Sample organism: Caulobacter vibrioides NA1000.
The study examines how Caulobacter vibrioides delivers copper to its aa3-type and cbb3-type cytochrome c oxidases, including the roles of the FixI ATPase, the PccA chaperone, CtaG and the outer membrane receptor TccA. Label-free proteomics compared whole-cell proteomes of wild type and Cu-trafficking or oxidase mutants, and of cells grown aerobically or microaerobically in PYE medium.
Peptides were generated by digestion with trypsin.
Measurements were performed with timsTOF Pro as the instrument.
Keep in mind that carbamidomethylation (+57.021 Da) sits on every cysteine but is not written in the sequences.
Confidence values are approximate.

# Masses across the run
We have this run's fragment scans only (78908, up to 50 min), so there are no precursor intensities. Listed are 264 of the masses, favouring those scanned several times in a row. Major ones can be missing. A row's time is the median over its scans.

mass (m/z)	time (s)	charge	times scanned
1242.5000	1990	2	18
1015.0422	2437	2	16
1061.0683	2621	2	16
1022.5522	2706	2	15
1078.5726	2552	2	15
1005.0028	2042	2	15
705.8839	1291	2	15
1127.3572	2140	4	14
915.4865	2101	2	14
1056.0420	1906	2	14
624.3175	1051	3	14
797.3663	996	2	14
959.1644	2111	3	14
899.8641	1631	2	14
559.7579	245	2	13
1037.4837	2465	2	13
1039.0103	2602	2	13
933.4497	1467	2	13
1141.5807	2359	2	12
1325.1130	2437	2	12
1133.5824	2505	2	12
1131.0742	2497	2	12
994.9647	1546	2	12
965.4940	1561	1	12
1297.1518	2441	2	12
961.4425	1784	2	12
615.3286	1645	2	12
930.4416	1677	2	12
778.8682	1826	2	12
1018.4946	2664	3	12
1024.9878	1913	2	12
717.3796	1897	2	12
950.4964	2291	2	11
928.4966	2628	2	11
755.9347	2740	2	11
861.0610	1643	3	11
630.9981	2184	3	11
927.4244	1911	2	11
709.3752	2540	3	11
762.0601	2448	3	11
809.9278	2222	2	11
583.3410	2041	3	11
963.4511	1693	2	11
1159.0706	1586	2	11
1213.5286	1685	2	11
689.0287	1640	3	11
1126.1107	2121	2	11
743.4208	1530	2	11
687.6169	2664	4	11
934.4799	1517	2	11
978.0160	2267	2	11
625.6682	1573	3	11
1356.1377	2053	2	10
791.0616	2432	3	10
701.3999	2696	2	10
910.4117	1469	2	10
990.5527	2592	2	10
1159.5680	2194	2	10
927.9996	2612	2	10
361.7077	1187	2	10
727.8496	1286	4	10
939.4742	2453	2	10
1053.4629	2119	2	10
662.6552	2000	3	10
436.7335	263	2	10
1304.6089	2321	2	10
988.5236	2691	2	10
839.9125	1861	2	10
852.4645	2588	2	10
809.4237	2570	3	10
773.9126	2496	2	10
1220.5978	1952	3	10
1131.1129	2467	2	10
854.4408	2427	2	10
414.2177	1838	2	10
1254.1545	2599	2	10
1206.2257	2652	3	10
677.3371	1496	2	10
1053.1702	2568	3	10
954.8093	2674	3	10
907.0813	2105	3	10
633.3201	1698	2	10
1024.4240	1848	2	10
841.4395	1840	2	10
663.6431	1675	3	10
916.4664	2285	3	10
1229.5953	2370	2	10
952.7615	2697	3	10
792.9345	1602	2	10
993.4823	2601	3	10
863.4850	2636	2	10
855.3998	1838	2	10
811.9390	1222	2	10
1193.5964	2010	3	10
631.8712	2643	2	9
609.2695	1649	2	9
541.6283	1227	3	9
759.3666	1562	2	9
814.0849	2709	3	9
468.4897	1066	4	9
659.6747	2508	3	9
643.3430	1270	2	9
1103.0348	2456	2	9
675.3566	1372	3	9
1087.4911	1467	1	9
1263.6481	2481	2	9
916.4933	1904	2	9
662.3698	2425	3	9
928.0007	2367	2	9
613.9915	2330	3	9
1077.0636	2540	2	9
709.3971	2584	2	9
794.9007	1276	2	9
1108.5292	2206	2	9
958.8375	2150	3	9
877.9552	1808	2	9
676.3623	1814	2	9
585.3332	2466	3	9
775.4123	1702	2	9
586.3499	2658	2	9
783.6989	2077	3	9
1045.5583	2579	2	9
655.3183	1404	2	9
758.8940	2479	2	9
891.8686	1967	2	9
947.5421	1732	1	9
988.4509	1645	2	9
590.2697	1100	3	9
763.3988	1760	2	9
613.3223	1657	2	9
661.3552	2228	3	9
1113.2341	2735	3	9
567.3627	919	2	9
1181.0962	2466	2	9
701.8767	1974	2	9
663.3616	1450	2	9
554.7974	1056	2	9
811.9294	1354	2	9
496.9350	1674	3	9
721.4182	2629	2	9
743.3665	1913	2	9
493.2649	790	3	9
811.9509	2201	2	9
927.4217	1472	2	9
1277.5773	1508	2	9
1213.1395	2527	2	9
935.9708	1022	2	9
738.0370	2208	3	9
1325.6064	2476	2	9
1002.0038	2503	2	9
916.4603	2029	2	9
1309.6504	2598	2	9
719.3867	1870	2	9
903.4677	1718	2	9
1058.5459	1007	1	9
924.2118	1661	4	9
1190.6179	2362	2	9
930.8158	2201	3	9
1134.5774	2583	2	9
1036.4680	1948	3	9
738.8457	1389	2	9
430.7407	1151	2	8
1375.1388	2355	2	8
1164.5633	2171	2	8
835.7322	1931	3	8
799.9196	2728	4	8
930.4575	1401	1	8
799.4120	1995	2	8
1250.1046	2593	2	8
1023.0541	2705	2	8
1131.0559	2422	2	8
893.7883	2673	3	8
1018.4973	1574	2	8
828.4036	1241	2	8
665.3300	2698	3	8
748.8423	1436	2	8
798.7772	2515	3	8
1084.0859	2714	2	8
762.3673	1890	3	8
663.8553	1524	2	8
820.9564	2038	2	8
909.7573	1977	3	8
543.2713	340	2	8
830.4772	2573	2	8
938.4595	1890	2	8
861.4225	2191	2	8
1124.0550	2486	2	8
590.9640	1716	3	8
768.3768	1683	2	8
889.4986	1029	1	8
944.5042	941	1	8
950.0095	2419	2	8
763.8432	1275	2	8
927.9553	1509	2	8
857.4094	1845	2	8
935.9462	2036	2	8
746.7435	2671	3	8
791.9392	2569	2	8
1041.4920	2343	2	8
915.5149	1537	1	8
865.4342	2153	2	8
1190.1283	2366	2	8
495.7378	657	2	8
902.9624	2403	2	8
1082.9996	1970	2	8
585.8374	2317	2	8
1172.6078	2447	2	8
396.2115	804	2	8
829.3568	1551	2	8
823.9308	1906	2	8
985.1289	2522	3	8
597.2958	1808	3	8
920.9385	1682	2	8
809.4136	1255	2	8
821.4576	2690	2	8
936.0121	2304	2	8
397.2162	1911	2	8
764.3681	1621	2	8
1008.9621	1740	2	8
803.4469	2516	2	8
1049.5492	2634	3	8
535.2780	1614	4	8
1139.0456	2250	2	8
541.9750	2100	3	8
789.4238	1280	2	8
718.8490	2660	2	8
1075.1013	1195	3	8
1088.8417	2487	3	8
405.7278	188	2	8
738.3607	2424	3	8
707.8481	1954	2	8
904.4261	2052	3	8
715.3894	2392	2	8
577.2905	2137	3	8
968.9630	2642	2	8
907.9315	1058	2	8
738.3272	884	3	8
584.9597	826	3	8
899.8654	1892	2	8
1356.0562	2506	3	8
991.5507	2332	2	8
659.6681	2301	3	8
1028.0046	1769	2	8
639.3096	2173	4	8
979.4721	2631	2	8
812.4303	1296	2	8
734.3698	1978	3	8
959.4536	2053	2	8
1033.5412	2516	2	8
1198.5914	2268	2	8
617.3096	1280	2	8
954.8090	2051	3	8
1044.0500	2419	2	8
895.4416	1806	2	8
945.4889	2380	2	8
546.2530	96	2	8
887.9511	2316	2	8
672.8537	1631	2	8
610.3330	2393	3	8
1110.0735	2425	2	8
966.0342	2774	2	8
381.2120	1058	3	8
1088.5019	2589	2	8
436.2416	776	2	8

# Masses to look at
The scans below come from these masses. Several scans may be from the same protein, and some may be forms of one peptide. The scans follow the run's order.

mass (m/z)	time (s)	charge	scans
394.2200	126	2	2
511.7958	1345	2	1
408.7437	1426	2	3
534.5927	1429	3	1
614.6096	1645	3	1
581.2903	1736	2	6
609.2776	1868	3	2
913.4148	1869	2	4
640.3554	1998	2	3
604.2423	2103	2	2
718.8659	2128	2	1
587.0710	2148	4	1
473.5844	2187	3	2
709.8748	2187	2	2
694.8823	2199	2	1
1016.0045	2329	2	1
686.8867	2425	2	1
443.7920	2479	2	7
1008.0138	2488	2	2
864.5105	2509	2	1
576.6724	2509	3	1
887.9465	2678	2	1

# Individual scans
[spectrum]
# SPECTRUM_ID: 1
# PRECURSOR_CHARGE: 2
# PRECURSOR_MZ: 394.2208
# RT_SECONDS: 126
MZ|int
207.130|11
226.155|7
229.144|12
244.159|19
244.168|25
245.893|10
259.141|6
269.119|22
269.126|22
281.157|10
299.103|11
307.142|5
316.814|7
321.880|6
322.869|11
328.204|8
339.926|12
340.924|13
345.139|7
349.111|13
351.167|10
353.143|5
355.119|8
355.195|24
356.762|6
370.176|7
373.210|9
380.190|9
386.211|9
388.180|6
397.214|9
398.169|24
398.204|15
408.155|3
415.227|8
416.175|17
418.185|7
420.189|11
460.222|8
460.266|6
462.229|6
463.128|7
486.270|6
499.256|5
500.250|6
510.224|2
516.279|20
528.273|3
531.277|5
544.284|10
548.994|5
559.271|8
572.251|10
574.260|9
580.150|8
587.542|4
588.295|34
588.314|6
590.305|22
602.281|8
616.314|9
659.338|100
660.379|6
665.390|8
ID: KAGASEPK
Probability correct: 0.99
Competing matches: none
Protein: ATP-dependent clp protease ATP-binding subunit ClpA (clpA, A0A0H3C9D6)
What each peak is:
y2 244.168
y3 373.210
y5 531.277
y6 588.295
y7 659.338
b4 328.204
b5 415.227
y2-H2O 226.155
y3-H2O 355.195
b5-H2O 397.214
b5-NH3 398.204
int GASE 345.139

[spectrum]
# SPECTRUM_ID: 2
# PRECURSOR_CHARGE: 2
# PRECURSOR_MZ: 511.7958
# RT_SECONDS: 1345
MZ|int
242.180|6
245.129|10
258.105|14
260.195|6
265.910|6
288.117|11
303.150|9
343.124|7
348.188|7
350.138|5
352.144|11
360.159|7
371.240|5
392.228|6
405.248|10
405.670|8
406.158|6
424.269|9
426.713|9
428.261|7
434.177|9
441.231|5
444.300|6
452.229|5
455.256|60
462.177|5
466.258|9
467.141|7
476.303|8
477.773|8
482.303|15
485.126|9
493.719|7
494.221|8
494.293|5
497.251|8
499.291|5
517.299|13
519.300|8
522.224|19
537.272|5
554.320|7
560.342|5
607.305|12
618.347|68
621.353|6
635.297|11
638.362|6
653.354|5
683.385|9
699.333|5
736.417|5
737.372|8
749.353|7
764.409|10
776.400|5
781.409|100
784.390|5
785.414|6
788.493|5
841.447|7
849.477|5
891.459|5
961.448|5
ID: LKYTADALK
Probability correct: 0.99
Competing matches: none
Protein: ATP-dependent clp protease ATP-binding subunit ClpA (clpA, A0A0H3C9D6)
What each peak is:
y2 260.195
y5 517.299
y6 618.347
y7 781.409
y8^2 455.256
b3 405.248
y5-H2O 499.291
int TAD 288.117

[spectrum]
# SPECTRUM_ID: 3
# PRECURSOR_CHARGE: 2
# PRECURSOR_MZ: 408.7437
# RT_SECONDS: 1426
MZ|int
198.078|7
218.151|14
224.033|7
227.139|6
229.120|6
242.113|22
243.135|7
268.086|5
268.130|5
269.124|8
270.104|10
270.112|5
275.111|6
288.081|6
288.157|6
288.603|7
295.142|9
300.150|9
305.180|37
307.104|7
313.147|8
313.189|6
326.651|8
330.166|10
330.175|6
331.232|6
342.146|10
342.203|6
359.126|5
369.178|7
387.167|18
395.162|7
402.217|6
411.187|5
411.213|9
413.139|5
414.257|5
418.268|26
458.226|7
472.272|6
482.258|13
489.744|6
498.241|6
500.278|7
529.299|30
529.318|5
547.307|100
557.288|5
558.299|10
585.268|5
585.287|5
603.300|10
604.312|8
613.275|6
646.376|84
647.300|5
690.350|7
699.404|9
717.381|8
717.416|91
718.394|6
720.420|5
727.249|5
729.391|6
ID: VAVELSAK
Probability correct: 0.99
Competing matches: none
Protein: ATP-dependent clp protease ATP-binding subunit ClpA (clpA, A0A0H3C9D6)
What each peak is:
y2 218.151
y3 305.180
y4 418.268
y5 547.307
y6 646.376
y7 717.416
y3-NH3 288.157
y5-H2O 529.299
y7-H2O 699.404
int VE 229.120
int EL 243.135
int ELS 330.166
int VEL 342.203

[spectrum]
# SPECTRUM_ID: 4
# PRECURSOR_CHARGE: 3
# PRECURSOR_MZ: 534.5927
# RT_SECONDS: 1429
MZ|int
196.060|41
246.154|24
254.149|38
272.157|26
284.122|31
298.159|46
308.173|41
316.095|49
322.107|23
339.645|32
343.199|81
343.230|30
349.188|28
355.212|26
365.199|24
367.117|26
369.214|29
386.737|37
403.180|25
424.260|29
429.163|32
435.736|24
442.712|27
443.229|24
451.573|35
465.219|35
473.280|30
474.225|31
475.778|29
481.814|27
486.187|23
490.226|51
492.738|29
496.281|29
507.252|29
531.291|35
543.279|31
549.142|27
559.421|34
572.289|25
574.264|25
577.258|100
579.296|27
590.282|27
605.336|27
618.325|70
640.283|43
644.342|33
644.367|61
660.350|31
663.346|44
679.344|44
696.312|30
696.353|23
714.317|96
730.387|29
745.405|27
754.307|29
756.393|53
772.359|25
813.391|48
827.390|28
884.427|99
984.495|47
ID: EM[+15.9949]GIATVAVHSEADR
Probability correct: 0.90
Competing matches: none
Protein: Biotin carboxylase (CCNA_01961, A0A0H3CAS3)
What each peak is:
y4 490.226
y5 577.258
y6 714.317
y7 813.391
y8 884.427
y8^2 442.712
y13^2 663.346
y6-H2O 696.312
b3-H2O 316.095
int AVH 308.173
int GIAT 343.199

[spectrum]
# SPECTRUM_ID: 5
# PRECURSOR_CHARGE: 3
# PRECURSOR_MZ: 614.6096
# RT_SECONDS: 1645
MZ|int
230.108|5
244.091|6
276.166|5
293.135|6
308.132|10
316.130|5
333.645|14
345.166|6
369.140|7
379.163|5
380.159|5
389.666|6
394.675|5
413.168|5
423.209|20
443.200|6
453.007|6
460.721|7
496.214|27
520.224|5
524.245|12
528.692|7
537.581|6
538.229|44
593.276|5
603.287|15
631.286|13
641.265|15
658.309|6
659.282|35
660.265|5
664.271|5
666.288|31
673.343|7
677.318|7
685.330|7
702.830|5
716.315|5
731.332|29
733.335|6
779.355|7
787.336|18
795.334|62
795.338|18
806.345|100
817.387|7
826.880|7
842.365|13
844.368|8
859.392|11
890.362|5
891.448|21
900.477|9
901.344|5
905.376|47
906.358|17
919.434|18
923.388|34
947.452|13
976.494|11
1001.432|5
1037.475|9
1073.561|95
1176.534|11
ID: ESHAAYFLQEQDM[+15.9949]TR
Probability correct: 0.99
Competing matches: none
Protein: ATP-dependent clp protease ATP-binding subunit ClpA (clpA, A0A0H3C9D6)
What each peak is:
y2 276.166
y3 423.209
y4 538.229
y5 666.288
y5^2 333.645
y6 795.334
y7 923.388
b5 496.214
b6 659.282
b7 806.345
b8 919.434
b9^2 524.245
b10 1176.534
y4-H2O 520.224
y6-CH4SO 731.332
y7-CH4SO 859.392
y7-H2O 905.376
y7-NH3 906.358
b6-H2O 641.265
b7-H2O^2 394.675
a6 631.286
prec-CH4SO^3 593.276
int QD 244.091
int HAAY 443.200

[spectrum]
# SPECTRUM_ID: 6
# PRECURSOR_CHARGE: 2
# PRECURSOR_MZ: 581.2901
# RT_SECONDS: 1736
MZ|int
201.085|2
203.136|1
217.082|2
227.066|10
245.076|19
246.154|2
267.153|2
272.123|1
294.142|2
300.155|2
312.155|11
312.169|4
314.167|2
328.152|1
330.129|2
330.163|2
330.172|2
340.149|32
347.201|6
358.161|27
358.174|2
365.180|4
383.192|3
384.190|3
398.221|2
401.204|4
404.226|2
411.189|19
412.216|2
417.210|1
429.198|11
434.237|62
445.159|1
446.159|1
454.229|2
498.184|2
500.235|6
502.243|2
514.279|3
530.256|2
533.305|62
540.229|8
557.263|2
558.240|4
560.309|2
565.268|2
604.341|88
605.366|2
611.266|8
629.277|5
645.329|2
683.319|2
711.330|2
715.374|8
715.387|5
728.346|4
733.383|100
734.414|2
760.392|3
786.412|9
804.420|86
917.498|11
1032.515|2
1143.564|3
ID: EDLAEAVSTAR
Probability correct: 0.99
Competing matches: none
Protein: Biotin carboxylase (CCNA_01961, A0A0H3CAS3)
What each peak is:
y2 246.154
y3 347.201
y4 434.237
y5 533.305
y5^2 267.153
y6 604.341
y7 733.383
y8 804.420
y9 917.498
b2 245.076
b3 358.161
b4 429.198
b5 558.240
b6 629.277
b7 728.346
y4-NH3 417.210
y7-H2O 715.374
y8-H2O 786.412
b2-H2O 227.066
b3-H2O 340.149
b4-H2O 411.189
b5-H2O 540.229
b6-H2O 611.266
a2 217.082
a3 330.163
a4 401.204
int AE 201.085
int AEA 272.123
int DLA 300.155

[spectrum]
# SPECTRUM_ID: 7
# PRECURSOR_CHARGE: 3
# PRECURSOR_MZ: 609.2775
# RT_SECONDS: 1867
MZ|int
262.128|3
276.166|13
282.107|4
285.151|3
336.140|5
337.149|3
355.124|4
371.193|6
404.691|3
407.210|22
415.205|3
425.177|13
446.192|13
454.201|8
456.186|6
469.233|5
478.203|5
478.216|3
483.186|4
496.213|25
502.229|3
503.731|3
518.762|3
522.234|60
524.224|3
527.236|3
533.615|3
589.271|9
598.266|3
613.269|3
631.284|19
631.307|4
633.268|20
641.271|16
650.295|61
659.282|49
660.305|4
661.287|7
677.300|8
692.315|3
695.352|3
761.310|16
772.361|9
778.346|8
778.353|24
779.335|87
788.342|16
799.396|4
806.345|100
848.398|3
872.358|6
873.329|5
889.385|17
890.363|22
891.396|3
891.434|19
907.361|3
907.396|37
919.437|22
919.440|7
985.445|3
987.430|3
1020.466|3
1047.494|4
Compared with scan 5, the neutral mass is about 16.00 Da lighter. Shared peaks include that scan's b5, b6, b7, b8 and y2. Moved by the same mass: that scan's y3 to 407.210, y4 to 522.234, y5 to 650.295, y6 to 779.335, y7 to 907.396.
ID: ESHAAYFLQEQDMTR
Probability correct: 0.99
Competing matches: none
Protein: ATP-dependent clp protease ATP-binding subunit ClpA (clpA, A0A0H3C9D6)
What each peak is:
y2 276.166
y3 407.210
y4 522.234
y5 650.295
y6 779.335
y7 907.396
y7^2 454.201
y8 1020.466
b4 425.177
b5 496.213
b6 659.282
b7 806.345
b8 919.437
b9 1047.494
y5-NH3 633.268
y6-H2O 761.310
y7-H2O 889.385
y7-NH3 890.363
y8-NH3^2 502.229
y11-H2O^2 692.315
b5-H2O 478.203
b6-H2O 641.271
b7-H2O 788.342
a6 631.284
a7 778.353
a8 891.434
int LQE 371.193

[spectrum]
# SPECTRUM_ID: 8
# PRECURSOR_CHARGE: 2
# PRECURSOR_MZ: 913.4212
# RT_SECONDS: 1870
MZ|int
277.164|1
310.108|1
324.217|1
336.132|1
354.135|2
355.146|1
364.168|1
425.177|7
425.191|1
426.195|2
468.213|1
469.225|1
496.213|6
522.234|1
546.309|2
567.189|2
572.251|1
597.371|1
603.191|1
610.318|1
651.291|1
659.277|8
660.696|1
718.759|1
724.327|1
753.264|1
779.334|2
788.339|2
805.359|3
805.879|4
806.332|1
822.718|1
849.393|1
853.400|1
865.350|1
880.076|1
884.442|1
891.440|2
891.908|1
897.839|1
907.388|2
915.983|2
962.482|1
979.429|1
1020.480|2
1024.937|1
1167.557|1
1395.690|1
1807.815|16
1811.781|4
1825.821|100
The same neutral mass as scan 7, in a different charge state and at about the same time. Shared peaks include scan 7's b4, b5, b6, b7, y4, y6, y7 and y8.
ID: ESHAAYFLQEQDMTR
Probability correct: 0.90
Competing matches: none
Protein: ATP-dependent clp protease ATP-binding subunit ClpA (clpA, A0A0H3C9D6)
What each peak is:
y4 522.234
y6 779.334
y7 907.388
y8 1020.480
y9 1167.557
y13^2 805.359
b3 354.135
b4 425.177
b5 496.213
b6 659.277
b7 806.332
b3-H2O 336.132
b7-H2O 788.339
prec 1825.821

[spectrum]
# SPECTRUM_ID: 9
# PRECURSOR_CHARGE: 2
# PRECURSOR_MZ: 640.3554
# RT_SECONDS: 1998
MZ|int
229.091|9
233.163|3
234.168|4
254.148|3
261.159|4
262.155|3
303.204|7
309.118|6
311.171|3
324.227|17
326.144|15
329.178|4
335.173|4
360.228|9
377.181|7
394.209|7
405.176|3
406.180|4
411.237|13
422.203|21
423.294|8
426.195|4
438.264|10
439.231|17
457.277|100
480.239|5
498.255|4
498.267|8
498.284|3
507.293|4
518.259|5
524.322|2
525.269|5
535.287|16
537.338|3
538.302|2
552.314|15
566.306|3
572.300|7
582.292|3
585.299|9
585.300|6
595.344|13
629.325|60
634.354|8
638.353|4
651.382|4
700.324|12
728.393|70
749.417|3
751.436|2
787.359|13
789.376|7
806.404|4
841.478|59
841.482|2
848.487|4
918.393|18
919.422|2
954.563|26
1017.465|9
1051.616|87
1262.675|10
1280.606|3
ID: NNPLLVGDPGVGK
Probability correct: 0.99
Competing matches: none
Protein: ATP-dependent clp protease ATP-binding subunit ClpA (clpA, A0A0H3C9D6)
What each peak is:
y3 303.204
y4 360.228
y5 457.277
y6 572.300
y7 629.325
y8 728.393
y9 841.478
y10 954.563
y11 1051.616
b2 229.091
b3 326.144
b4 439.231
b5 552.314
b6 651.382
b3-NH3 309.118
b4-NH3 422.203
b5-NH3 535.287
b6-NH3 634.354
b8-NH3 806.404
a4 411.237
a5 524.322
int PGV 254.148
int PGVG 311.171
int PLL 324.227
int PLLV 423.294
int PLLVGD 595.344
Probably co-isolated: LFVMSDSPPER (2+), giving b2 261.159, y4 498.267, y5 585.299, y6 700.324, y7 787.359, y8 918.393, y9 1017.465

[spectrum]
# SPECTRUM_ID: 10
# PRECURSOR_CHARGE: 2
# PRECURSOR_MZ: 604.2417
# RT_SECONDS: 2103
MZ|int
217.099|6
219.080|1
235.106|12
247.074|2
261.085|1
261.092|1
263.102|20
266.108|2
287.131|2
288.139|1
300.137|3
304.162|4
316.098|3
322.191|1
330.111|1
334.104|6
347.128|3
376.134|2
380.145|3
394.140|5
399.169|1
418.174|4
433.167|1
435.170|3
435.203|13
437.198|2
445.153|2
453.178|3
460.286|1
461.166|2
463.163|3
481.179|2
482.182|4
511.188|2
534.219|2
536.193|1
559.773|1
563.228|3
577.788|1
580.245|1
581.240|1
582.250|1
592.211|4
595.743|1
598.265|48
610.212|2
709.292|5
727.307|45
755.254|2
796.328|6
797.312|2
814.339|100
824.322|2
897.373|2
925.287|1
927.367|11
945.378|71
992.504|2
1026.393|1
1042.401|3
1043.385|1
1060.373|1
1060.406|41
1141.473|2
ID: FDMSEYMER
Probability correct: 0.99
Competing matches: none
Protein: ATP-dependent clp protease ATP-binding subunit ClpA (clpA, A0A0H3C9D6)
What each peak is:
y2 304.162
y3 435.203
y4 598.265
y5 727.307
y6 814.339
y7 945.378
y8 1060.406
b2 263.102
b3 394.140
b4 481.179
b5 610.212
y2-NH3 287.131
y3-NH3 418.174
y4-NH3 581.240
y5-H2O 709.292
y6-H2O 796.328
y6-NH3 797.312
y7-H2O 927.367
y8-H2O 1042.401
y8-NH3 1043.385
b3-H2O 376.134
b4-H2O 463.163
b5-H2O 592.211
a2 235.106
a4 453.178
int MS 219.080
int DM 247.074
int ME 261.092
int DMS-H2O 316.098
int DMS 334.104
int SEY 380.145
int MSEY 511.188

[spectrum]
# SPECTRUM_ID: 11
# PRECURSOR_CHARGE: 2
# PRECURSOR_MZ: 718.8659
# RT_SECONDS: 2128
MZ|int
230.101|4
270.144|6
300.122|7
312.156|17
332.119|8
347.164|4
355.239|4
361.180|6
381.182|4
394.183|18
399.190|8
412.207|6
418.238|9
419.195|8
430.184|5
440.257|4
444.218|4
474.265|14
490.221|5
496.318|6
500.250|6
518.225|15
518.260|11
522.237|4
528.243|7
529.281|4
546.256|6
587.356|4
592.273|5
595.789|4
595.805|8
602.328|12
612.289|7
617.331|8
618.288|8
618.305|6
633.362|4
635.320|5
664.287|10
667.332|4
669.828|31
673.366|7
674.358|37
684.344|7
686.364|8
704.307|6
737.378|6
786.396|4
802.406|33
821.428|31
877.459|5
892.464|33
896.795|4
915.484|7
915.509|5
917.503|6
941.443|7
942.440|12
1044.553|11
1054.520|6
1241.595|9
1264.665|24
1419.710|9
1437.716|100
ID: FVM[+15.9949]QLEAQLADR
Probability correct: 0.99
Competing matches: none
Protein: ATP-dependent clp protease ATP-binding subunit ClpA (clpA, A0A0H3C9D6)
What each peak is:
y3 361.180
y4 474.265
y5 602.328
y6 673.366
y7 802.406
y8 915.484
y10^2 595.789
b3 394.183
b4 522.237
b5 635.320
b5-NH3 618.288
Probably co-isolated: VPDSFAFGAQSVGR (2+), giving b3 312.156, y4 418.238, b5 546.256, y6 617.331, y7 674.358, y8 821.428, y9 892.464, y12 1241.595

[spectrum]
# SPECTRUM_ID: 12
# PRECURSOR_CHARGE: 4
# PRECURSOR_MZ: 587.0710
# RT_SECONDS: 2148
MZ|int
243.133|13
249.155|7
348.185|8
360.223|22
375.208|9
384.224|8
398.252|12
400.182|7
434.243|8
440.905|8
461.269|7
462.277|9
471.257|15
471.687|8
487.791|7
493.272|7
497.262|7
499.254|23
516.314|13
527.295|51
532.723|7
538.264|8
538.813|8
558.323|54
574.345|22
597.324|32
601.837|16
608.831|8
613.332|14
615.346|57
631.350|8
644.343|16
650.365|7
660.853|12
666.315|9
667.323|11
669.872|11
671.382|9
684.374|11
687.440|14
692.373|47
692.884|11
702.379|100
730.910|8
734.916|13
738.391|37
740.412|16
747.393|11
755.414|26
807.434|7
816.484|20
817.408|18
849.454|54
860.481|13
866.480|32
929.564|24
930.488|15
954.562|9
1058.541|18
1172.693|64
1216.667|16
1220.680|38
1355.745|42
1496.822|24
ID: AGLREPNKPIGSYLFSGPTGVGK
Probability correct: 0.99
Competing matches: none
Protein: ATP-dependent clp protease ATP-binding subunit ClpA (clpA, A0A0H3C9D6)
What each peak is:
y4 360.223
y5 461.269
y6 558.323
y7 615.346
y8 702.379
y9 849.454
b4 398.252
b5 527.295
b7 738.391
b8 866.480
b10^2 538.813
b12 1220.680
b13^2 692.373
b14 1496.822
y7-H2O 597.324
y8-H2O 684.374
b12-H2O^2 601.837
b14-NH3^2 740.412
int PIGSYL 631.350

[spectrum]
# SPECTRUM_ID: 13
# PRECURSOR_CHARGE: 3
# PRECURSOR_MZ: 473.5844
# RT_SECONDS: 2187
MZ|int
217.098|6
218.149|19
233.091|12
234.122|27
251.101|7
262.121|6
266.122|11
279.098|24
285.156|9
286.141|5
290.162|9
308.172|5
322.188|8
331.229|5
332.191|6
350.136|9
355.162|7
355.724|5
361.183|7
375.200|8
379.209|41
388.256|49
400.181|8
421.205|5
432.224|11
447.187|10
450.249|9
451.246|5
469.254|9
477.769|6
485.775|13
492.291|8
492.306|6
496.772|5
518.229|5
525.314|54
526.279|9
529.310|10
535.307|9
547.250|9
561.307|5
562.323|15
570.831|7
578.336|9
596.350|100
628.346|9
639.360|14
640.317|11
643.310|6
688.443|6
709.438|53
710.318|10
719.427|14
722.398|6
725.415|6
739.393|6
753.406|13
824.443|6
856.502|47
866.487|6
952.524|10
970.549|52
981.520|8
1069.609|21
ID: YDAVNFIAHGIAK
Probability correct: 0.99
Competing matches: none
Protein: ATP-dependent clp protease ATP-binding subunit ClpA (clpA, A0A0H3C9D6)
What each peak is:
y2 218.149
y3 331.229
y4 388.256
y5 525.314
y6 596.350
y7 709.438
y8 856.502
y9 970.549
y9^2 485.775
y10 1069.609
y10^2 535.307
y11^2 570.831
y12^2 628.346
b2 279.098
b3 350.136
b6 710.318
y6-NH3^2 290.162
y11-NH3^2 562.323
a2 251.101
int AVN 285.156
int DAV 286.141
int HGI 308.172
int IAH 322.188
int NFI 375.200
int IAHG 379.209
int DAVN 400.181
int AVNF 432.224
int FIAH 469.254

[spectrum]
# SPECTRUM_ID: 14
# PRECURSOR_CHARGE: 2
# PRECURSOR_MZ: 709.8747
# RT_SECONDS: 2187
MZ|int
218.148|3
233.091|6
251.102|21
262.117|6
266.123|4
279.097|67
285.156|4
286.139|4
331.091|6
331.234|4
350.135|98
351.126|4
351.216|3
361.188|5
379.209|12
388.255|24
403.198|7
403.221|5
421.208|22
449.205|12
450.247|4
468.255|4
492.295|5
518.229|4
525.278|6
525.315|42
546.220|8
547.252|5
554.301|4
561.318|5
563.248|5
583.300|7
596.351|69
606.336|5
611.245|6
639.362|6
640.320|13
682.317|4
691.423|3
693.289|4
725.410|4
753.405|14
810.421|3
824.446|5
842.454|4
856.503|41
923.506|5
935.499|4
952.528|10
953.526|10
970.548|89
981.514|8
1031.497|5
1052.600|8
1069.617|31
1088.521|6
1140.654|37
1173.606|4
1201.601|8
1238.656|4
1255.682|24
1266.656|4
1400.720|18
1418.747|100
Same neutral mass as scan 13, at another charge and at about the same time. Shared peaks include scan 13's y2, y3, y4, y5, y6, y8, y9 and y10.
ID: YDAVNFIAHGIAK
Probability correct: 0.99
Competing matches: none
Protein: ATP-dependent clp protease ATP-binding subunit ClpA (clpA, A0A0H3C9D6)
What each peak is:
y2 218.148
y3 331.234
y4 388.255
y5 525.315
y6 596.351
y8 856.503
y9 970.548
y10 1069.617
y11 1140.654
y12 1255.682
b2 279.097
b3 350.135
b4 449.205
b5 563.248
b9 1031.497
b10 1088.521
b11 1201.601
y9-NH3 953.526
y12-NH3 1238.656
b5-NH3 546.220
b6-NH3 693.289
a2 251.102
a4 421.208
a11 1173.606
prec 1418.747
int NF 262.117
int AHG 266.123
int AVN 285.156
int DAV 286.139
int VNF 361.188
int IAHG 379.209

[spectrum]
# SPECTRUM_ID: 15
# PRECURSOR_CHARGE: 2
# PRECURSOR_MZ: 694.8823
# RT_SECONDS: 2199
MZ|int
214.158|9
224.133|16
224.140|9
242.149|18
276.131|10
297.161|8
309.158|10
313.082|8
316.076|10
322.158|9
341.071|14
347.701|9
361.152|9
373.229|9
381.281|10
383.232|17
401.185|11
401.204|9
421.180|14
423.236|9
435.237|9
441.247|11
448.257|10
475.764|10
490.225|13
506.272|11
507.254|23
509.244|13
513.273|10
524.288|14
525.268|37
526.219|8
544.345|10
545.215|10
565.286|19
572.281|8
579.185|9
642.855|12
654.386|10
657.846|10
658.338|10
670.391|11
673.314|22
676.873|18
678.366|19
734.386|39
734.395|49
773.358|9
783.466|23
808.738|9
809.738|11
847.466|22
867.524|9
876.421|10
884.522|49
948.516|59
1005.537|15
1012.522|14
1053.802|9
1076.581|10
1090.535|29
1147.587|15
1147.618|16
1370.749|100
ID: QLAQTLGIEM[+15.9949]LR
Probability correct: 0.99
Competing matches: none
Protein: ATP-dependent clp protease ATP-binding subunit ClpA (clpA, A0A0H3C9D6)
What each peak is:
y3 435.237
y6 734.386
y7 847.466
y8 948.516
y9 1076.581
y10 1147.618
b2 242.149
b4 441.247
y6-CH4SO 670.391
y7-CH4SO 783.466
y8-CH4SO 884.522
b2-H2O 224.140
b4-H2O 423.236
b5-H2O 524.288
b5-NH3 525.268
a2 214.158

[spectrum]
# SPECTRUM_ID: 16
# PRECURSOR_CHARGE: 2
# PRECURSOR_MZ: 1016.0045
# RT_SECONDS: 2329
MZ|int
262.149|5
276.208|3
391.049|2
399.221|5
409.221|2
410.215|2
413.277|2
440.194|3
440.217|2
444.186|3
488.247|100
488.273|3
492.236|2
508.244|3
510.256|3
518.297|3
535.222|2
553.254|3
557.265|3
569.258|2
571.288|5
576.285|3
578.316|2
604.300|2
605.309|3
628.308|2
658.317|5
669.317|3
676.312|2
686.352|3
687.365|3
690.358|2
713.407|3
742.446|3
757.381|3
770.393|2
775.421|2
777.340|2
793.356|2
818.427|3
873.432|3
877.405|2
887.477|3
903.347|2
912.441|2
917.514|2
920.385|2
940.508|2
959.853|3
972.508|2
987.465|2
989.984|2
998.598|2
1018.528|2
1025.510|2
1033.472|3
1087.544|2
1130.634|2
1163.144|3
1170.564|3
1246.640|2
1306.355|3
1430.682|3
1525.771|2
ID: AIDVIDEAGASQM[+15.9949]LLPESR
Probability correct: 0.90
Competing matches: none
Protein: ATP-dependent clp protease ATP-binding subunit ClpA (clpA, A0A0H3C9D6)
What each peak is:
y2 262.149
y4 488.247
b4 399.221
b12 1170.564
b14 1430.682
b15-H2O 1525.771

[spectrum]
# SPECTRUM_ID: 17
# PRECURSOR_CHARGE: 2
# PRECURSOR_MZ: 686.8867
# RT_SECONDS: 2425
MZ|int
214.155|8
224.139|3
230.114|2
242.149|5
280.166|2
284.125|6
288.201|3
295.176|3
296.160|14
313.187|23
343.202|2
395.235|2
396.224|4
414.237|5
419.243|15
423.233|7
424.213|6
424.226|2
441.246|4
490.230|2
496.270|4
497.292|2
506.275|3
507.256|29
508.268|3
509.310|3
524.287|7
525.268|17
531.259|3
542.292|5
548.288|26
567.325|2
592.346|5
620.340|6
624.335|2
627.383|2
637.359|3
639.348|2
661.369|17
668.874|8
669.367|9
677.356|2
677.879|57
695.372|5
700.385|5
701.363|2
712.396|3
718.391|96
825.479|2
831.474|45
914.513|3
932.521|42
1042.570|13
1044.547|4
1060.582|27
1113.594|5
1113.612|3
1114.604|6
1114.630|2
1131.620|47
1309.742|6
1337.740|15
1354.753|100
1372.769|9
Compared with scan 15, the neutral mass is about 15.99 Da lighter. The peaks in common include that scan's b2 and b4. Moved by the same mass: that scan's y3 to 419.243, y6 to 718.391, y7 to 831.474, y8 to 932.521, y9 to 1060.582.
ID: QLAQTLGIEMLR
Probability correct: 0.99
Competing matches: none
Protein: ATP-dependent clp protease ATP-binding subunit ClpA (clpA, A0A0H3C9D6)
What each peak is:
y2 288.201
y3 419.243
y4 548.288
y5 661.369
y6 718.391
y7 831.474
y8 932.521
y9 1060.582
y10 1131.620
b2 242.149
b3 313.187
b4 441.246
b5 542.292
b7 712.396
b8 825.479
y4-NH3 531.259
y6-H2O 700.385
y6-NH3 701.363
y8-H2O 914.513
y9-H2O 1042.570
y10-H2O 1113.612
b2-H2O 224.139
b3-H2O 295.176
b3-NH3 296.160
b4-H2O 423.233
b5-H2O 524.287
b5-NH3 525.268
b6-H2O 637.359
b7-NH3 695.372
a2 214.155
prec-H2O^2 677.879
int QT 230.114
int LAQT 414.237

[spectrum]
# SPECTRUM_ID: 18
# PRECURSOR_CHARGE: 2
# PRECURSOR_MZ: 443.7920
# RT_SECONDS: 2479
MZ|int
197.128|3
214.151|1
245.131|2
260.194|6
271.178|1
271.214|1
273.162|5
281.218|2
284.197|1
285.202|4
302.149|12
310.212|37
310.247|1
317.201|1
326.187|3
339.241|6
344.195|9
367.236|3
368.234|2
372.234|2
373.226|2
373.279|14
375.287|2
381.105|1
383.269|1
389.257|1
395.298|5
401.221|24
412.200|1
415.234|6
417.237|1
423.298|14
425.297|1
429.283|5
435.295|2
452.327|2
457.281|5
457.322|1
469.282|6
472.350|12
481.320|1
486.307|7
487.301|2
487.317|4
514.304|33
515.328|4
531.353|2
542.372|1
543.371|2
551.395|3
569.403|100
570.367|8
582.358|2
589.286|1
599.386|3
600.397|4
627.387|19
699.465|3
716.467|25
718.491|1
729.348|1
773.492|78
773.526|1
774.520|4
ID: IGFPVLIK
Probability correct: 0.90
Competing matches: IGFPVILK (0.10)
I/L variants: identical fragment masses.
Protein: Biotin carboxylase (CCNA_01961, A0A0H3CAS3)
What each peak is under the best match:
y2 260.194
y3 373.279
y4 472.350
y5 569.403
y5^2 285.202
y6 716.467
y7 773.492
b4 415.234
b5 514.304
b6 627.387
a5 486.307
int PV 197.128
int FP 245.131
int GFP 302.149
int PVL 310.212
int FPV 344.195
int GFPV 401.221
int PVLI 423.298
int FPVL 457.281

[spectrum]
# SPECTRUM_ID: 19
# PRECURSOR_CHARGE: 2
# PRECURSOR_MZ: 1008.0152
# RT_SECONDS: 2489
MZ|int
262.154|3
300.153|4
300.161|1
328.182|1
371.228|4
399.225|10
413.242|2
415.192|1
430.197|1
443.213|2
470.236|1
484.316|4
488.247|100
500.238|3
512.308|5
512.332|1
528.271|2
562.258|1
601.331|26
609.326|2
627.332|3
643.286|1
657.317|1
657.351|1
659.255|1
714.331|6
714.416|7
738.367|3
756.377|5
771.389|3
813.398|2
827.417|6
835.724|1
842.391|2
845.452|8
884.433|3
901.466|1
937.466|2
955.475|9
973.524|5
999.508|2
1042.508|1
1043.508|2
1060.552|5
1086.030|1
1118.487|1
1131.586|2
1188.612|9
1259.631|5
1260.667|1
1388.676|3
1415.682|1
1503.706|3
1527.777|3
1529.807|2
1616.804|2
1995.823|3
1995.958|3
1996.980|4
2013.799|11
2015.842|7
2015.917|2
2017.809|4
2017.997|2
Against scan 16, this peptide measures about 15.98 Da lighter. Recurring here: that scan's b4, y2 and y4.
ID: AIDVIDEAGASQMLLPESR
Probability correct: 0.99
Competing matches: none
Protein: ATP-dependent clp protease ATP-binding subunit ClpA (clpA, A0A0H3C9D6)
What each peak is:
y2 262.154
y4 488.247
y5 601.331
y6 714.416
y7 845.452
y8 973.524
y9 1060.552
y10 1131.586
y11 1188.612
y12 1259.631
y13 1388.676
y14 1503.706
y15 1616.804
b3 300.153
b4 399.225
b5 512.308
b6 627.332
b7 756.377
b8 827.417
b9 884.433
b10 955.475
b11 1042.508
b15 1527.777
y4-H2O 470.236
y9-NH3 1043.508
b6-H2O 609.326
b7-H2O 738.367
b10-H2O 937.466
a4 371.228
a5 484.316
prec-NH3^2 999.508
int DVID 443.213

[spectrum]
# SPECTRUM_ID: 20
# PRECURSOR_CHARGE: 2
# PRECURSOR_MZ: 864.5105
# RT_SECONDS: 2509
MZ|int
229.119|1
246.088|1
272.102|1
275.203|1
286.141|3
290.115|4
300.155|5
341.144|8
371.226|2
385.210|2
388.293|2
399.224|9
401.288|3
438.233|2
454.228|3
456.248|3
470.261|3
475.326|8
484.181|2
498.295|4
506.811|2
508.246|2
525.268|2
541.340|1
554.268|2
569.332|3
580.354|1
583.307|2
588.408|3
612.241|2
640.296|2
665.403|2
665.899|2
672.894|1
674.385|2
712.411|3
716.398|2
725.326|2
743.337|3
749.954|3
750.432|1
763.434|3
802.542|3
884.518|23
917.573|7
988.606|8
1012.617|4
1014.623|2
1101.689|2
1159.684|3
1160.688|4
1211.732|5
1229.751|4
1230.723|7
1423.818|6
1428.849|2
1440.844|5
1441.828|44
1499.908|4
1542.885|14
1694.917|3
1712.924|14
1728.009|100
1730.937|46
ID: LDAVVAFKPLSADIIR
Probability correct: 0.99
Competing matches: none
Protein: ATP-dependent clp protease ATP-binding subunit ClpA (clpA, A0A0H3C9D6)
What each peak is:
y3 401.288
y6 674.385
y8 884.518
y9 1012.617
y9^2 506.811
y10 1159.684
y10^2 580.354
y11 1230.723
y12^2 665.403
y13 1428.849
y14 1499.908
b2 229.119
b3 300.155
b4 399.224
b5 498.295
b6 569.332
b7 716.398
prec 1728.009
y12^2 isotope 665.899
y10 isotope 1160.688

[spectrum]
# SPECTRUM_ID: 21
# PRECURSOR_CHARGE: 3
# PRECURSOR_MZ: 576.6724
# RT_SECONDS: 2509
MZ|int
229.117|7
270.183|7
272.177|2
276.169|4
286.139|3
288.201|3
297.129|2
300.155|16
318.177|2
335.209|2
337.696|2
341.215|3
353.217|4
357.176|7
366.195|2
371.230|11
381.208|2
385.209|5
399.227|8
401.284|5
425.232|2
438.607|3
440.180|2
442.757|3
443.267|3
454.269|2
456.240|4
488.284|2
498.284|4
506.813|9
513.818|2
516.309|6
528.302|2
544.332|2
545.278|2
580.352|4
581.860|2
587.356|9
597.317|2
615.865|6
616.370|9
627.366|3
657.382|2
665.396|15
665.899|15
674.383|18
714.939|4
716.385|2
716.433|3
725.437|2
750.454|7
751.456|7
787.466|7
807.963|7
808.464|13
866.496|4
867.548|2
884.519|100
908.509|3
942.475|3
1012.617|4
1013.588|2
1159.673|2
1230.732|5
Same neutral mass as scan 20, in a different charge state and at about the same time. Recurring here: scan 20's y6, y8, y9, y9^2, y10, y10^2, y11 and y12^2.
ID: LDAVVAFKPLSADIIR
Probability correct: 0.99
Competing matches: none
Protein: ATP-dependent clp protease ATP-binding subunit ClpA (clpA, A0A0H3C9D6)
What each peak is:
y2 288.201
y3 401.284
y4 516.309
y5 587.356
y6 674.383
y6^2 337.696
y7 787.466
y8 884.519
y8^2 442.757
y9 1012.617
y9^2 506.813
y10 1159.673
y10^2 580.352
y11 1230.732
y11^2 615.865
y12^2 665.396
y13^2 714.939
y14^2 750.454
y15^2 807.963
b2 229.117
b3 300.155
b4 399.227
b5 498.284
b7 716.385
y8-H2O 866.496
b4-H2O 381.208
a4 371.230
int AVV 270.183
int FK 276.169
int DAV 286.139
int AVVA 341.215
int DAVV 385.209
y12^2 isotope 665.899
y15^2 isotope 808.464

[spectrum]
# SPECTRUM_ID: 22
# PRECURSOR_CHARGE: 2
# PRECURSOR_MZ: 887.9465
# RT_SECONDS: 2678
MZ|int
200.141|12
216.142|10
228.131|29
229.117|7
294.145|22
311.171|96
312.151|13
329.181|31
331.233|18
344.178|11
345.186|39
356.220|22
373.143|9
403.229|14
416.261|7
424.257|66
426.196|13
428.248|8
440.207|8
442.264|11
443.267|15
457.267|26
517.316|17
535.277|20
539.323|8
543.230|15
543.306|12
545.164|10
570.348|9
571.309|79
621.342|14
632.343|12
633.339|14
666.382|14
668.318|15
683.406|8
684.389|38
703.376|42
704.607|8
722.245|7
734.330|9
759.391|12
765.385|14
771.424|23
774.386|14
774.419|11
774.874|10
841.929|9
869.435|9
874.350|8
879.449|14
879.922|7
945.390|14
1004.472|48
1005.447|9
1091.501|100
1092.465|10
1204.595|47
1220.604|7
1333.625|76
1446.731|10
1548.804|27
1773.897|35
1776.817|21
ID: NITIELSDDAADWLAK
Probability correct: 0.99
Competing matches: none
Protein: ATP-dependent clp protease ATP-binding subunit ClpA (clpA, A0A0H3C9D6)
What each peak is:
y3 331.233
y4 517.316
y5 632.343
y6 703.376
y7 774.419
y9 1004.472
y10 1091.501
y11 1204.595
y12 1333.625
y13 1446.731
y14^2 774.386
b2 228.131
b3 329.181
b4 442.264
b5 571.309
b6 684.389
b7 771.424
y14-H2O^2 765.385
b3-H2O 311.171
b3-NH3 312.151
b4-H2O 424.257
b6-H2O 666.382
b8-NH3 869.435
a2 200.141
prec-NH3^2 879.449
int IEL 356.220
int ITIE 457.267

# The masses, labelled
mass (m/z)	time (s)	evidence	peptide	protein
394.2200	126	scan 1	KAGASEPK	clpA
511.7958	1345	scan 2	LKYTADALK	clpA
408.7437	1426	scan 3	VAVELSAK	clpA
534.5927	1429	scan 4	EM[+15.9949]GIATVAVHSEADR	Biotin carboxylase (A0A0H3CAS3)
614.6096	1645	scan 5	ESHAAYFLQEQDM[+15.9949]TR	clpA
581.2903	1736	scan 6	EDLAEAVSTAR	Biotin carboxylase (A0A0H3CAS3)
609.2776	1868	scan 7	ESHAAYFLQEQDMTR	clpA
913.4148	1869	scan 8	ESHAAYFLQEQDMTR	clpA
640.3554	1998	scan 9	NNPLLVGDPGVGK	clpA
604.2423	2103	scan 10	FDMSEYMER	clpA
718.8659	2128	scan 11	FVM[+15.9949]QLEAQLADR	clpA
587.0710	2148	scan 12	AGLREPNKPIGSYLFSGPTGVGK	clpA
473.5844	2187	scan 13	YDAVNFIAHGIAK	clpA
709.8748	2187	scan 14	YDAVNFIAHGIAK	clpA
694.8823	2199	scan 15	QLAQTLGIEM[+15.9949]LR	clpA
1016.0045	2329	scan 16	AIDVIDEAGASQM[+15.9949]LLPESR	clpA
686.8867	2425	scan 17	QLAQTLGIEMLR	clpA
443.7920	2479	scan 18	IGFPVLIK	Biotin carboxylase (A0A0H3CAS3)
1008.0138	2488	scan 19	AIDVIDEAGASQMLLPESR	clpA
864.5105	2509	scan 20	LDAVVAFKPLSADIIR	clpA
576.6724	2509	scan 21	LDAVVAFKPLSADIIR	clpA
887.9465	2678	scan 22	NITIELSDDAADWLAK	clpA

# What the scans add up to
- Scans 1, 2, 3, 5, 7, 8, 9, 10, 11, 12, 13, 14, 15, 16, 17, 19, 20, 21 and 22: 13 peptides of ATP-dependent clp protease ATP-binding subunit ClpA (clpA, A0A0H3C9D6). These scans cover residues 118-153, 220-232, 383-399, 410-428, 491-513, 519-539, 656-671 and 677-704 of its 776 residues.
- Scans 4, 6 and 18: 3 peptides of Biotin carboxylase (CCNA_01961, A0A0H3CAS3). These scans cover residues 23-37, 151-158 and 175-185 of its 448 residues.